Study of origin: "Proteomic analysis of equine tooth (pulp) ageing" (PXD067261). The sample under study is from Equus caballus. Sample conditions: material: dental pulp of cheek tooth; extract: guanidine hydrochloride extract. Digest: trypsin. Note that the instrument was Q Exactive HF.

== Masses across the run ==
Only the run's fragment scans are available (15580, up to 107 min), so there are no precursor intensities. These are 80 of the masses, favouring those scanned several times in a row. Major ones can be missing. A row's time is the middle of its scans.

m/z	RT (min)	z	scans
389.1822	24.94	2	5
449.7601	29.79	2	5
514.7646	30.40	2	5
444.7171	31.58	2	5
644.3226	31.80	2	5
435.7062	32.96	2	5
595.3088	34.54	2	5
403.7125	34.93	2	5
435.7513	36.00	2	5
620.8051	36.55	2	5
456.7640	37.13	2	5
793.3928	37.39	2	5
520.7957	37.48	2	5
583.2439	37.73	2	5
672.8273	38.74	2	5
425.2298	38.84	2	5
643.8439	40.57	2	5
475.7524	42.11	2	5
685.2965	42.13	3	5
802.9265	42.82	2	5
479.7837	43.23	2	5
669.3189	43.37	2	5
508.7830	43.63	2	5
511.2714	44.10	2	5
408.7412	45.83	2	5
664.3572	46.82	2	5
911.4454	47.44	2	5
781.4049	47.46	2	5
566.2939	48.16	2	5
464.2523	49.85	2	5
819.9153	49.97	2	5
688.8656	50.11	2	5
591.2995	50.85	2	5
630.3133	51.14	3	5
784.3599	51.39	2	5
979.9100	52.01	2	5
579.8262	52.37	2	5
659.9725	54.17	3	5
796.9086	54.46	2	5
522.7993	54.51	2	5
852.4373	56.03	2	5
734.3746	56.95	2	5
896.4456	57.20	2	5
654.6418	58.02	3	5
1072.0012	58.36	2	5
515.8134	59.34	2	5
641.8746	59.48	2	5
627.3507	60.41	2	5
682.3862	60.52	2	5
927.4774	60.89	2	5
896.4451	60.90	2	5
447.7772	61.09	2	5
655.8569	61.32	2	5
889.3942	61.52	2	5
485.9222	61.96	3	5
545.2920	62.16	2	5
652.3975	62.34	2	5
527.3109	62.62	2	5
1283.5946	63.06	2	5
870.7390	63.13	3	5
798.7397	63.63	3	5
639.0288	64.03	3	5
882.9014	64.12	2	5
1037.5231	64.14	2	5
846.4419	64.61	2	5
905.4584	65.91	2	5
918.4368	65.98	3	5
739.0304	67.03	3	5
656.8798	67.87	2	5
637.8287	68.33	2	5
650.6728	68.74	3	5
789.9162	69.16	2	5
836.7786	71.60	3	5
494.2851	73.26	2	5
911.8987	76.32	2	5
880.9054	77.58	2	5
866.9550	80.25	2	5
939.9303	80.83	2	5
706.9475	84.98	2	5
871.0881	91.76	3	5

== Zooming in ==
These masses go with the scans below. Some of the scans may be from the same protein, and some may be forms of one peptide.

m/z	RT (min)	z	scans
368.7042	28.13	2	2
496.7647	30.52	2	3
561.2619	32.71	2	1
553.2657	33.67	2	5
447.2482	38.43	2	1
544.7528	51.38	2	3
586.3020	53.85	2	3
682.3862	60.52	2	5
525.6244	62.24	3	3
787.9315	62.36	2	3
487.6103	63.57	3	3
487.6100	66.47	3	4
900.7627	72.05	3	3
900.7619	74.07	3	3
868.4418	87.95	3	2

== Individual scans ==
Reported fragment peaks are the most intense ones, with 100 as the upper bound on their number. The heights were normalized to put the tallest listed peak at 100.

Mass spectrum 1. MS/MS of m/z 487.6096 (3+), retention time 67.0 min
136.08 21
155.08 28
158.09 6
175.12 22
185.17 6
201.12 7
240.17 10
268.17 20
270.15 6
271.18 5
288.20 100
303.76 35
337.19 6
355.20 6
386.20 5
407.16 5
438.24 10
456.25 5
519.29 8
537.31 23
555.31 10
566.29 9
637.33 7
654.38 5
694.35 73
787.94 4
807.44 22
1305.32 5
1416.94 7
Sequence: PGISTVVLGAYDLR
Assignment confidence: very strong, 99%
Annotation: 136.08 -> imm(Y); 155.08 -> b2; 158.09 -> y1-NH3; 175.12 -> y1; 201.12 -> IS internal; 240.17 -> a3; 268.17 -> b3; 271.18 -> y2-NH3; 288.20 -> y2; 337.19 -> b4-H2O; 355.20 -> b4; 386.20 -> y3-NH3; 407.16 -> GAYD internal; 438.24 -> b5-H2O; 456.25 -> b5; 537.31 -> b6-H2O; 555.31 -> b6; 566.29 -> y4; 637.33 -> y5; 654.38 -> b7; 694.35 -> y6; 807.44 -> y7

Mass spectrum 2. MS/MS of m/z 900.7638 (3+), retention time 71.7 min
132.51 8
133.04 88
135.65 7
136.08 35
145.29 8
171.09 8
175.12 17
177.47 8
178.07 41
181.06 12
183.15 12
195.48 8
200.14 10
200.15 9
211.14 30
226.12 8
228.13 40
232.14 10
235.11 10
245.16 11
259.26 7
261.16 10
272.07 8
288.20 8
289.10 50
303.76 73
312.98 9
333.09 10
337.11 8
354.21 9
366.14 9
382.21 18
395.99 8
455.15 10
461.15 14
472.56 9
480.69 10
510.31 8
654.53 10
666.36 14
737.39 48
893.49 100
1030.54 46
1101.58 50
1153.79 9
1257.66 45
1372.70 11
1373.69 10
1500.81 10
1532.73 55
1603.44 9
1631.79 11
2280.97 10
Sequence: GGIC[+57.0215]QGDGGGPLVC[+57.0215]DGVAHGVASFSLGR
Assignment confidence: strong, 90%
Annotation: 133.04 -> imm(C(cam)); 175.12 -> y1; 183.15 -> PL-CO internal; 200.14 -> a3; 211.14 -> PL internal; 228.13 -> b3; 232.14 -> y2; 235.11 -> SF internal; 289.10 -> C[+57.0215]Q internal; 333.09 -> C[+57.0215]DG internal; 461.15 -> C[+57.0215]QGD internal; 666.36 -> y6; 737.39 -> y7; 893.49 -> y9; 1030.54 -> y10; 1101.58 -> y11; 1257.66 -> y13; 1372.70 -> y14; 1532.73 -> y15; 1631.79 -> y16

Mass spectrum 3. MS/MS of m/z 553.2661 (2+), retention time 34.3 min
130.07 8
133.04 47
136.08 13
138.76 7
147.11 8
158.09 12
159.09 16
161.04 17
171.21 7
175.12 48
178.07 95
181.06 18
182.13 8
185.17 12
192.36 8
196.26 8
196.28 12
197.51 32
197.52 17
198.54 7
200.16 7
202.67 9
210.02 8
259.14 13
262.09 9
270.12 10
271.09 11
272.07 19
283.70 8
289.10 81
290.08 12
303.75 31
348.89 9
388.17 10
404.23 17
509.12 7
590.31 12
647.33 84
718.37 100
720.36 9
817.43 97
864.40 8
Sequence: C[+57.0215]QVAGWGATR
Assignment confidence: very strong, 99%
Annotation: 133.04 -> a1; 158.09 -> y1-NH3; 159.09 -> imm(W); 175.12 -> y1; 259.14 -> y2-NH3; 271.09 -> b2-H2O; 272.07 -> b2-NH3; 289.10 -> b2; 388.17 -> b3; 404.23 -> y4; 590.31 -> y5; 647.33 -> y6; 718.37 -> y7; 817.43 -> y8

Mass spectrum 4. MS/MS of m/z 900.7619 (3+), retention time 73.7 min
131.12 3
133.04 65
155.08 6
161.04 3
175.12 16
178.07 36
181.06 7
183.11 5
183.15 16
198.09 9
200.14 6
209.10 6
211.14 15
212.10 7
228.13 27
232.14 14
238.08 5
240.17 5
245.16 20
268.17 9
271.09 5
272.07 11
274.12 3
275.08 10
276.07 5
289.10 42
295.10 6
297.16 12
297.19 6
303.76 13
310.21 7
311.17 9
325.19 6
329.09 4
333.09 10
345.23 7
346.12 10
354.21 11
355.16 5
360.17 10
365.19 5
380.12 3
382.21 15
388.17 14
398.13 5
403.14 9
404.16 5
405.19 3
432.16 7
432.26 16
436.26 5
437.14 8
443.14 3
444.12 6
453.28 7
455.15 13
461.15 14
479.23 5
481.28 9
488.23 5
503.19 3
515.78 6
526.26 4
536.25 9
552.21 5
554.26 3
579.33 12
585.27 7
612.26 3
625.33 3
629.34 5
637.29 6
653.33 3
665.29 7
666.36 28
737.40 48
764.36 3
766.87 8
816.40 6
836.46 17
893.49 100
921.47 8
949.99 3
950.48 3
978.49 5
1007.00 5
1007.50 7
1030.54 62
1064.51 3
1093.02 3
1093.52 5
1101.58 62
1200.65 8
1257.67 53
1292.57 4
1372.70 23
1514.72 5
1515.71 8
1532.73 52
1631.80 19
The same precursor as scan 2, but 2 min later. The peaks in common include scan 2's y7, y9, y10, y11, y13, y14, y15 and y16.
Sequence: GGIC[+57.0215]QGDGGGPLVC[+57.0215]DGVAHGVASFSLGR
Assignment confidence: very strong, 99%
Annotation: 133.04 -> imm(C(cam)); 155.08 -> GP internal; 175.12 -> y1; 183.15 -> PL-CO internal; 200.14 -> a3; 209.10 -> AH internal; 211.14 -> PL internal; 212.10 -> GGP internal; 228.13 -> b3; 232.14 -> y2; 268.17 -> GPL internal; 274.12 -> IC[+57.0215] internal; 276.07 -> C[+57.0215]D internal; 289.10 -> C[+57.0215]Q internal; 310.21 -> PLV internal; 325.19 -> GGPL internal; 333.09 -> C[+57.0215]DG internal; 345.23 -> y3; 346.12 -> C[+57.0215]QG internal; 360.17 -> a4; 365.19 -> GVAH internal; 388.17 -> b4; 432.16 -> VC[+57.0215]DG internal; 432.26 -> y4; 461.15 -> C[+57.0215]QGD internal; 515.78 -> y10++; 579.33 -> y5; 585.27 -> PLVC[+57.0215]D internal; 629.34 -> y13++; 666.36 -> y6; 737.40 -> y7; 766.87 -> y15++; 816.40 -> y16++; 836.46 -> y8; 893.49 -> y9; 921.47 -> y18++; 949.99 -> y19++; 978.49 -> y20++; 1007.00 -> y21++; 1007.50 -> y21++ isotope; 1030.54 -> y10; 1064.51 -> y22++; 1093.02 -> y23++; 1093.52 -> y23++ isotope; 1101.58 -> y11; 1200.65 -> y12; 1257.67 -> y13; 1372.70 -> y14; 1514.72 -> y15-H2O; 1515.71 -> y15-NH3; 1532.73 -> y15; 1631.80 -> y16

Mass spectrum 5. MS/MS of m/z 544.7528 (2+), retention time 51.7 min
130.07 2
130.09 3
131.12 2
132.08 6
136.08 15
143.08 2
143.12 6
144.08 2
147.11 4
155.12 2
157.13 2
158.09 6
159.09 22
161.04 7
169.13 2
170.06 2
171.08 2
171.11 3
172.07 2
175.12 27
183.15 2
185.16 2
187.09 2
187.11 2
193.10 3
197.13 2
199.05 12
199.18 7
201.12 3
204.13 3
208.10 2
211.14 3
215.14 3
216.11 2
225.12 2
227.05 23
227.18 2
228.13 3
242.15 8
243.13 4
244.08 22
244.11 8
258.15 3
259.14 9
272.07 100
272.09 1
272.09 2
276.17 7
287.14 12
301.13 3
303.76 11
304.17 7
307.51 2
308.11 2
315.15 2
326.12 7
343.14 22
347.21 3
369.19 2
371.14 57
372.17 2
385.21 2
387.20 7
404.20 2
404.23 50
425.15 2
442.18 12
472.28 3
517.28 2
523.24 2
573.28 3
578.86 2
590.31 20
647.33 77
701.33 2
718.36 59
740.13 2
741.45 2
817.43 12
Compared with scan 3, this peptide measures about 17.03 Da lighter. Recurring here: that scan's y1, y4, y5, y6, y7 and y8. Moved by the same mass: that scan's b2 to 272.07, b3 to 371.14.
Sequence: C[+57.0215]Q[-17.0265]VAGWGATR
Assignment confidence: strong, 90%
Annotation: 143.12 -> VA-CO internal; 158.09 -> y1-NH3; 159.09 -> imm(W); 171.11 -> VA internal; 175.12 -> y1; 216.11 -> GW-CO internal; 228.13 -> VAG internal; 244.08 -> a2; 244.11 -> GW internal; 259.14 -> y2-NH3; 272.07 -> b2; 276.17 -> y2; 301.13 -> GWG internal; 315.15 -> AGW internal; 343.14 -> a3; 347.21 -> y3; 371.14 -> b3; 372.17 -> AGWG internal; 387.20 -> y4-NH3; 404.23 -> y4; 425.15 -> b4-NH3; 442.18 -> b4; 573.28 -> y5-NH3; 590.31 -> y5; 647.33 -> y6; 701.33 -> y7-NH3; 718.36 -> y7; 817.43 -> y8

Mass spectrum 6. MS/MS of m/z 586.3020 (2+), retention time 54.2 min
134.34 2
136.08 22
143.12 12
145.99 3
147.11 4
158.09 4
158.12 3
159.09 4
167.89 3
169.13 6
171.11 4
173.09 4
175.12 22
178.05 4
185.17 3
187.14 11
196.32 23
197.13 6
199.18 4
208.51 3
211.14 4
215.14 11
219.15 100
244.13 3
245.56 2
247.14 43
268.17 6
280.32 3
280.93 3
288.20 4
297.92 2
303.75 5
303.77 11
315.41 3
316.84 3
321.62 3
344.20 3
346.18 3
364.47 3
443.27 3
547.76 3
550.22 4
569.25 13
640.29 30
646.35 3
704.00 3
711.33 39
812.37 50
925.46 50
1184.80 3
Sequence: FVLTAASC[+57.0215]FR
Assignment confidence: very strong, 99%
Annotation: 158.09 -> y1-NH3; 173.09 -> TA internal; 175.12 -> y1; 187.14 -> LT-CO internal; 197.13 -> LT-H2O internal; 215.14 -> LT internal; 219.15 -> a2; 244.13 -> TAA internal; 247.14 -> b2; 443.27 -> b4-H2O; 569.25 -> y4; 640.29 -> y5; 711.33 -> y6; 812.37 -> y7; 925.46 -> y8

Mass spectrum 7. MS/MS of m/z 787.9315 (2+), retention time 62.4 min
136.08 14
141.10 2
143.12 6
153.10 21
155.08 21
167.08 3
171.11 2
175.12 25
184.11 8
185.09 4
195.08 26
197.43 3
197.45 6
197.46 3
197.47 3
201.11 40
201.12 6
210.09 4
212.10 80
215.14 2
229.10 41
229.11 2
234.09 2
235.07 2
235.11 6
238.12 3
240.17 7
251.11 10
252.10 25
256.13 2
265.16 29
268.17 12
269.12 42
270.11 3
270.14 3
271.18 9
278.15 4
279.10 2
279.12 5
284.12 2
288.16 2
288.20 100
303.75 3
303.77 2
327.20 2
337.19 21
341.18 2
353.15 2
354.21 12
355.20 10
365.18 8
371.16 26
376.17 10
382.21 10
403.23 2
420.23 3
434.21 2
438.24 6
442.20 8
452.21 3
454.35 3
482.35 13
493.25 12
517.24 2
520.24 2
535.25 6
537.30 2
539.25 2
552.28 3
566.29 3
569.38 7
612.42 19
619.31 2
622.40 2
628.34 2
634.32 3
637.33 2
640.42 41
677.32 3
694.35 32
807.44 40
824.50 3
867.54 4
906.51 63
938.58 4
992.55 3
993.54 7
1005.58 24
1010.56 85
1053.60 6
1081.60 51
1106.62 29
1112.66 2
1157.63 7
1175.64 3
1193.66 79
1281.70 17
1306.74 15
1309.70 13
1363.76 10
Against scan 1, the neutral mass is about 114.04 Da heavier. The peaks in common include that scan's y1, y2, y4, y5, y6 and y7. Shifted by that mass: scan 1's b2 to 269.12 (b3 here), b3 to 382.21 (b4 here).
Sequence: NPGISTVVLGAYDLR
Assignment confidence: very strong, 99%
Annotation: 136.08 -> imm(Y); 143.12 -> GI-CO internal; 155.08 -> PG internal; 171.11 -> GI internal; 175.12 -> y1; 184.11 -> a2; 195.08 -> b2-NH3; 201.12 -> IS internal; 212.10 -> b2; 235.11 -> AY internal; 251.11 -> b3-H2O; 252.10 -> b3-NH3; 268.17 -> PGI internal; 269.12 -> b3; 270.14 -> STV-H2O internal; 271.18 -> y2-NH3; 279.10 -> YD internal; 288.16 -> STV internal; 288.20 -> y2; 354.21 -> a4; 355.20 -> PGIS internal; 365.18 -> b4-NH3; 382.21 -> b4; 403.23 -> y3; 452.21 -> b5-NH3; 552.28 -> b6-H2O; 566.29 -> y4; 637.33 -> y5; 677.32 -> y6-NH3; 694.35 -> y6; 807.44 -> y7; 906.51 -> y8; 1005.58 -> y9; 1106.62 -> y10; 1175.64 -> y11-H2O; 1193.66 -> y11; 1306.74 -> y12; 1363.76 -> y13

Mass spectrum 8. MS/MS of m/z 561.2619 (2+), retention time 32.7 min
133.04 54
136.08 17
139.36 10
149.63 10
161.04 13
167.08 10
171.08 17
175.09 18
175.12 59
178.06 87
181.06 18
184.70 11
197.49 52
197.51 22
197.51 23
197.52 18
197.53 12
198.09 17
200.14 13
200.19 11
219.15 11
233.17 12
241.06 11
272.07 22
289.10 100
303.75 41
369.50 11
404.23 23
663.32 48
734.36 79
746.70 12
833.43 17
Compared with scan 3, the neutral mass is about 15.99 Da heavier. Recurring here: that scan's b2, y1 and y4. Moved by the same mass: scan 3's y6 to 663.32, y7 to 734.36, y8 to 833.43.
Sequence: C[+57.0215]QVAGW[+15.9949]GATR
Assignment confidence: moderate, 75%
Close rivals: something else - very weak, 25%
Annotation: 133.04 -> a1; 175.12 -> y1; 272.07 -> b2-NH3; 289.10 -> b2; 404.23 -> y4; 663.32 -> y6; 734.36 -> y7; 833.43 -> y8

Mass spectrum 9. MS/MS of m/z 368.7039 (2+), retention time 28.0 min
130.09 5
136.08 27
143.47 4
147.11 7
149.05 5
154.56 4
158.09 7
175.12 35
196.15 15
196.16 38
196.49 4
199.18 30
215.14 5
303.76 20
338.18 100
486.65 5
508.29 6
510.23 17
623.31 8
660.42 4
Sequence: not identified

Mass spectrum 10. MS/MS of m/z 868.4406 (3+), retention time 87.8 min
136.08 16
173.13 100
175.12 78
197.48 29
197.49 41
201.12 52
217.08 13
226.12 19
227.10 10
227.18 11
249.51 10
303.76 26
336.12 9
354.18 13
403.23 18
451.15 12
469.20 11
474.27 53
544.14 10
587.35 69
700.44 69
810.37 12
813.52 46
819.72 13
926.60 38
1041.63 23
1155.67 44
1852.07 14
Sequence: SISEN[+0.9840]GYDPQQNLNDLLLLALDR picked at isotope +1
Assignment confidence: moderate, 70%
Close rivals: SISENGYDPQQN[+0.9840]LNDLLLLALDR picked at isotope +1 - very weak, 10%; something else - very weak, 20%
Annotation for the leading candidate: 136.08 -> imm(Y); 173.13 -> a2; 175.12 -> y1; 201.12 -> b2; 217.08 -> SE internal; 226.12 -> PQ internal; 227.18 -> LL internal; 336.12 -> N[+0.9840]GY internal; 354.18 -> PQQ internal; 403.23 -> y3; 451.15 -> N[+0.9840]GYD internal; 469.20 -> DPQQ internal; 474.27 -> y4; 587.35 -> y5; 700.44 -> y6; 813.52 -> y7; 926.60 -> y8; 1041.63 -> y9; 1155.67 -> y10

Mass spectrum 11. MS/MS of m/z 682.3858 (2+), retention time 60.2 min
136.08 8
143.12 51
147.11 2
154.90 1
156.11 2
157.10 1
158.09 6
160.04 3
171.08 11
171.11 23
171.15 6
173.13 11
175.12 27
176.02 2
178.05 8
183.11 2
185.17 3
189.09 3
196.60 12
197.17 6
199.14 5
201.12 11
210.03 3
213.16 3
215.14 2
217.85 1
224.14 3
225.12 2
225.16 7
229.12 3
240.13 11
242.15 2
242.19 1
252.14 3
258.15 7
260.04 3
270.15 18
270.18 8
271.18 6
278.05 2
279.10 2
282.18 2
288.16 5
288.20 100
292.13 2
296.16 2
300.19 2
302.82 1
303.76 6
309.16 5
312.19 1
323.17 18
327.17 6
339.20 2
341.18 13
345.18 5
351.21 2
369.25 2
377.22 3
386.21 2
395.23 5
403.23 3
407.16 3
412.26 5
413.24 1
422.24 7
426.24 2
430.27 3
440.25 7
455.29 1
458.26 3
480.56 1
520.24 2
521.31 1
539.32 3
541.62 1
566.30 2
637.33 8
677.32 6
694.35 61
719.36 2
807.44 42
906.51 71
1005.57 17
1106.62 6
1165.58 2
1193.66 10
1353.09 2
Relative to scan 1, this peptide measures about 97.05 Da lighter. The peaks in common include that scan's y1, y2, y4, y5, y6 and y7. Moved by the same mass: that scan's b3 to 171.11 (b2 here), b4 to 258.15 (b3 here), b6 to 458.26 (b5 here).
Sequence: GISTVVLGAYDLR
Assignment confidence: very strong, 99%
Annotation: 136.08 -> imm(Y); 143.12 -> a2; 158.09 -> y1-NH3; 171.08 -> ST-H2O internal; 171.11 -> b2; 171.15 -> VV-CO internal; 173.13 -> IS-CO internal; 175.12 -> y1; 183.11 -> IS-H2O internal; 185.17 -> VL-CO internal; 189.09 -> ST internal; 199.14 -> VV internal; 201.12 -> IS internal; 213.16 -> VL internal; 229.12 -> DL internal; 240.13 -> b3-H2O; 242.15 -> LGA internal; 258.15 -> b3; 270.15 -> STV-H2O internal; 270.18 -> VLG internal; 271.18 -> y2-NH3; 279.10 -> YD internal; 282.18 -> TVV-H2O internal; 288.16 -> STV internal; 288.20 -> y2; 292.13 -> GAY internal; 300.19 -> TVV internal; 341.18 -> b4-H2O; 369.25 -> VVLG internal; 386.21 -> y3-NH3; 403.23 -> y3; 407.16 -> GAYD internal; 430.27 -> a5; 440.25 -> b5-H2O; 458.26 -> b5; 539.32 -> b6-H2O; 566.30 -> y4; 637.33 -> y5; 677.32 -> y6-NH3; 694.35 -> y6; 807.44 -> y7; 906.51 -> y8; 1005.57 -> y9; 1106.62 -> y10; 1193.66 -> y11

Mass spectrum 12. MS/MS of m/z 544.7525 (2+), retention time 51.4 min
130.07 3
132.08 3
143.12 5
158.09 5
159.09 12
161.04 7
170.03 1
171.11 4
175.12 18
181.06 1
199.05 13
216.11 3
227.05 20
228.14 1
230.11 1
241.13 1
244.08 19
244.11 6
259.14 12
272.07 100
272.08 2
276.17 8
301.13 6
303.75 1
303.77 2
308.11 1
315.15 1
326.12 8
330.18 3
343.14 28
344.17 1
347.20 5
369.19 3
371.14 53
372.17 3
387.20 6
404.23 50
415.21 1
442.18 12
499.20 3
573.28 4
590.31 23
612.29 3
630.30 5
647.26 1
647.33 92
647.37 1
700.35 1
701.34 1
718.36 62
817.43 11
Same precursor as scan 5 and at about the same time. The peaks in common include scan 5's y1, y2, y3, y4, y5, y6, y7 and y8.
Sequence: C[+57.0215]Q[-17.0265]VAGWGATR
Assignment confidence: strong, 90%
Annotation: 143.12 -> VA-CO internal; 158.09 -> y1-NH3; 159.09 -> imm(W); 171.11 -> VA internal; 175.12 -> y1; 216.11 -> GW-CO internal; 228.14 -> VAG internal; 230.11 -> GAT internal; 244.08 -> a2; 244.11 -> GW internal; 259.14 -> y2-NH3; 272.07 -> b2; 276.17 -> y2; 301.13 -> GWG internal; 315.15 -> AGW internal; 330.18 -> y3-NH3; 343.14 -> a3; 347.20 -> y3; 371.14 -> b3; 372.17 -> AGWG internal; 387.20 -> y4-NH3; 404.23 -> y4; 442.18 -> b4; 499.20 -> b5; 573.28 -> y5-NH3; 590.31 -> y5; 630.30 -> y6-NH3; 647.33 -> y6; 700.35 -> y7-H2O; 701.34 -> y7-NH3; 718.36 -> y7; 817.43 -> y8

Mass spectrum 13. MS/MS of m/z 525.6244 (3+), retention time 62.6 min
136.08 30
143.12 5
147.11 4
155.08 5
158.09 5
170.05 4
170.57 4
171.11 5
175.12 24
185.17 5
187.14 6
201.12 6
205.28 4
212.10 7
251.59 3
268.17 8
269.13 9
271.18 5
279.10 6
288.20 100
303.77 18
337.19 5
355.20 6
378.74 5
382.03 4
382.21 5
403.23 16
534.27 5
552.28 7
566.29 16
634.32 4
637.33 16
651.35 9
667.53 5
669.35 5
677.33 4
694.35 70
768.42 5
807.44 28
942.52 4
Same neutral mass as scan 7, at another charge and at about the same time. Shared peaks include that scan's b4, y1, y2, y3, y4, y5, y6 and y7.
Sequence: NPGISTVVLGAYDLR
Assignment confidence: very strong, 99%
Annotation: 136.08 -> imm(Y); 143.12 -> GI-CO internal; 155.08 -> PG internal; 158.09 -> y1-NH3; 171.11 -> GI internal; 175.12 -> y1; 201.12 -> IS internal; 212.10 -> b2; 268.17 -> PGI internal; 269.13 -> b3; 271.18 -> y2-NH3; 279.10 -> YD internal; 288.20 -> y2; 355.20 -> PGIS internal; 382.21 -> b4; 403.23 -> y3; 552.28 -> b6-H2O; 566.29 -> y4; 637.33 -> y5; 651.35 -> b7-H2O; 669.35 -> b7; 677.33 -> y6-NH3; 694.35 -> y6; 768.42 -> b8; 807.44 -> y7

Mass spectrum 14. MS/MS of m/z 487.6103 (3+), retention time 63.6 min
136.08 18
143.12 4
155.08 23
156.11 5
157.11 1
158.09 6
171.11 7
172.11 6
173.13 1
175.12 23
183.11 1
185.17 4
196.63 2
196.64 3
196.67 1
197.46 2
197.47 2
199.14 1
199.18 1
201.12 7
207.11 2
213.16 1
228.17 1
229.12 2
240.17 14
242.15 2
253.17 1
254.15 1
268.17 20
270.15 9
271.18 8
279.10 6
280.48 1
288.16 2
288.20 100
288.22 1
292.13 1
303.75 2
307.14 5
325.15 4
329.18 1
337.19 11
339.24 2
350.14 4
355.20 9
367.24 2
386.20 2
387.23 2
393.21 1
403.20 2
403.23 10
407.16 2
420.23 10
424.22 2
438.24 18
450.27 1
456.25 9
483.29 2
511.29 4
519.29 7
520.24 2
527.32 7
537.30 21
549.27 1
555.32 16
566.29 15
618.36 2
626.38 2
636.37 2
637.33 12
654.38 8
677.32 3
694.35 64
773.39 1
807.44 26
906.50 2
The same precursor as scan 1, but 3 min earlier. Shared peaks include scan 1's b6, b7, y1, y2, y4, y5, y6 and y7.
Sequence: PGISTVVLGAYDLR
Assignment confidence: very strong, 99%
Annotation: 136.08 -> imm(Y); 143.12 -> GI-CO internal; 155.08 -> b2; 157.11 -> y1-H2O; 158.09 -> y1-NH3; 171.11 -> GI internal; 173.13 -> IS-CO internal; 175.12 -> y1; 183.11 -> IS-H2O internal; 185.17 -> VL-CO internal; 199.14 -> VV internal; 201.12 -> IS internal; 213.16 -> VL internal; 229.12 -> DL internal; 240.17 -> a3; 242.15 -> LGA internal; 268.17 -> b3; 270.15 -> STV-H2O internal; 271.18 -> y2-NH3; 279.10 -> YD internal; 288.16 -> STV internal; 288.20 -> y2; 292.13 -> GAY internal; 337.19 -> b4-H2O; 350.14 -> AYD internal; 355.20 -> b4; 386.20 -> y3-NH3; 387.23 -> STVV internal; 403.23 -> y3; 407.16 -> GAYD internal; 438.24 -> b5-H2O; 456.25 -> b5; 527.32 -> a6; 537.30 -> b6-H2O; 549.27 -> y4-NH3; 555.32 -> b6; 566.29 -> y4; 636.37 -> b7-H2O; 637.33 -> y5; 654.38 -> b7; 677.32 -> y6-NH3; 694.35 -> y6; 807.44 -> y7; 906.50 -> y8

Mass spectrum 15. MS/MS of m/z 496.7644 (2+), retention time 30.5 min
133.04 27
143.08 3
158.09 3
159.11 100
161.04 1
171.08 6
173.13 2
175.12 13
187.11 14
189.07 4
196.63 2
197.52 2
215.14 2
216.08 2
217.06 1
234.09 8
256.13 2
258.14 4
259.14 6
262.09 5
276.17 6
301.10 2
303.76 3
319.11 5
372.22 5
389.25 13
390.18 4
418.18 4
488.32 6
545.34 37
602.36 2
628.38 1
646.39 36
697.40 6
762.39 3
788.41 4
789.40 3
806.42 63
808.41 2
Sequence: SVC[+57.0215]TGVLTR
Assignment confidence: very strong, 99%
Annotation: 133.04 -> imm(C(cam)); 158.09 -> y1-NH3; 159.11 -> a2; 175.12 -> y1; 187.11 -> b2; 215.14 -> LT internal; 234.09 -> C[+57.0215]T-CO internal; 258.14 -> TGV internal; 259.14 -> y2-NH3; 262.09 -> C[+57.0215]T internal; 276.17 -> y2; 301.10 -> C[+57.0215]TG-H2O internal; 319.11 -> C[+57.0215]TG internal; 372.22 -> y3-NH3; 389.25 -> y3; 418.18 -> VC[+57.0215]TG internal; 488.32 -> y4; 545.34 -> y5; 628.38 -> y6-H2O; 646.39 -> y6; 788.41 -> y7-H2O; 789.40 -> y7-NH3; 806.42 -> y7

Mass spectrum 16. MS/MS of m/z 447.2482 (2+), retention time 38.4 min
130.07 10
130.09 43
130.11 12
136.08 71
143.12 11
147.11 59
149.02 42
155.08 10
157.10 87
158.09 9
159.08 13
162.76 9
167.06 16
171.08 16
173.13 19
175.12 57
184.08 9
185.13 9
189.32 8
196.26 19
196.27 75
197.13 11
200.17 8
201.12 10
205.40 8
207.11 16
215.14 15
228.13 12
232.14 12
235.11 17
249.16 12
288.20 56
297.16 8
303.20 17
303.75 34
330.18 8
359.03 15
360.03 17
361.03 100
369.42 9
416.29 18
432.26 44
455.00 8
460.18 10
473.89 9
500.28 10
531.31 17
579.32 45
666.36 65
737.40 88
Against scan 4, this peptide measures about 1806.78 Da lighter. Shared peaks include that scan's y1, y2, y4, y5, y6 and y7.
Sequence: GVASFSLGR
Assignment confidence: very strong, 99%
Annotation: 157.10 -> b2; 158.09 -> y1-NH3; 175.12 -> y1; 228.13 -> b3; 232.14 -> y2; 297.16 -> b4-H2O; 432.26 -> y4; 579.32 -> y5; 666.36 -> y6; 737.40 -> y7

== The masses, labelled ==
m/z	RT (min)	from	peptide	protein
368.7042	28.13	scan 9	unknown	-
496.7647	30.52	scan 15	SVC[+57.0215]TGVLTR	AZU1
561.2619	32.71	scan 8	C[+57.0215]QVAGW[+15.9949]GATR (uncertain)	AZU1, if the peptide is right
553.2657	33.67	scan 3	C[+57.0215]QVAGWGATR	AZU1
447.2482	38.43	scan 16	GVASFSLGR	AZU1
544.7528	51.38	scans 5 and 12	C[+57.0215]Q[-17.0265]VAGWGATR	AZU1
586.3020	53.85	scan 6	FVLTAASC[+57.0215]FR	AZU1
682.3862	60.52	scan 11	GISTVVLGAYDLR	AZU1
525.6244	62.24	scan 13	NPGISTVVLGAYDLR	AZU1
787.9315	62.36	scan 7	NPGISTVVLGAYDLR	AZU1
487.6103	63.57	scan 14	PGISTVVLGAYDLR	AZU1
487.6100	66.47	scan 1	PGISTVVLGAYDLR	AZU1
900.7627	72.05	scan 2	GGIC[+57.0215]QGDGGGPLVC[+57.0215]DGVAHGVASFSLGR	AZU1
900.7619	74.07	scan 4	GGIC[+57.0215]QGDGGGPLVC[+57.0215]DGVAHGVASFSLGR	AZU1
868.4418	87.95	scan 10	SISEN[+0.9840]GYDPQQNLNDLLLLALDR picked at isotope +1 (uncertain)	AZU1, if the peptide is right

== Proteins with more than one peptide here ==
- Scans 1, 2, 3, 4, 5, 6, 7, 11, 12, 13, 14, 15 and 16: 8 peptides of Azurocidin (AZU1, A0A3Q2HZX9). These scans cover residues 61-70, 73-87, 148-157, 183-191 and 193-220 of its 262 residues. Scans 8 and 10 may belong here too.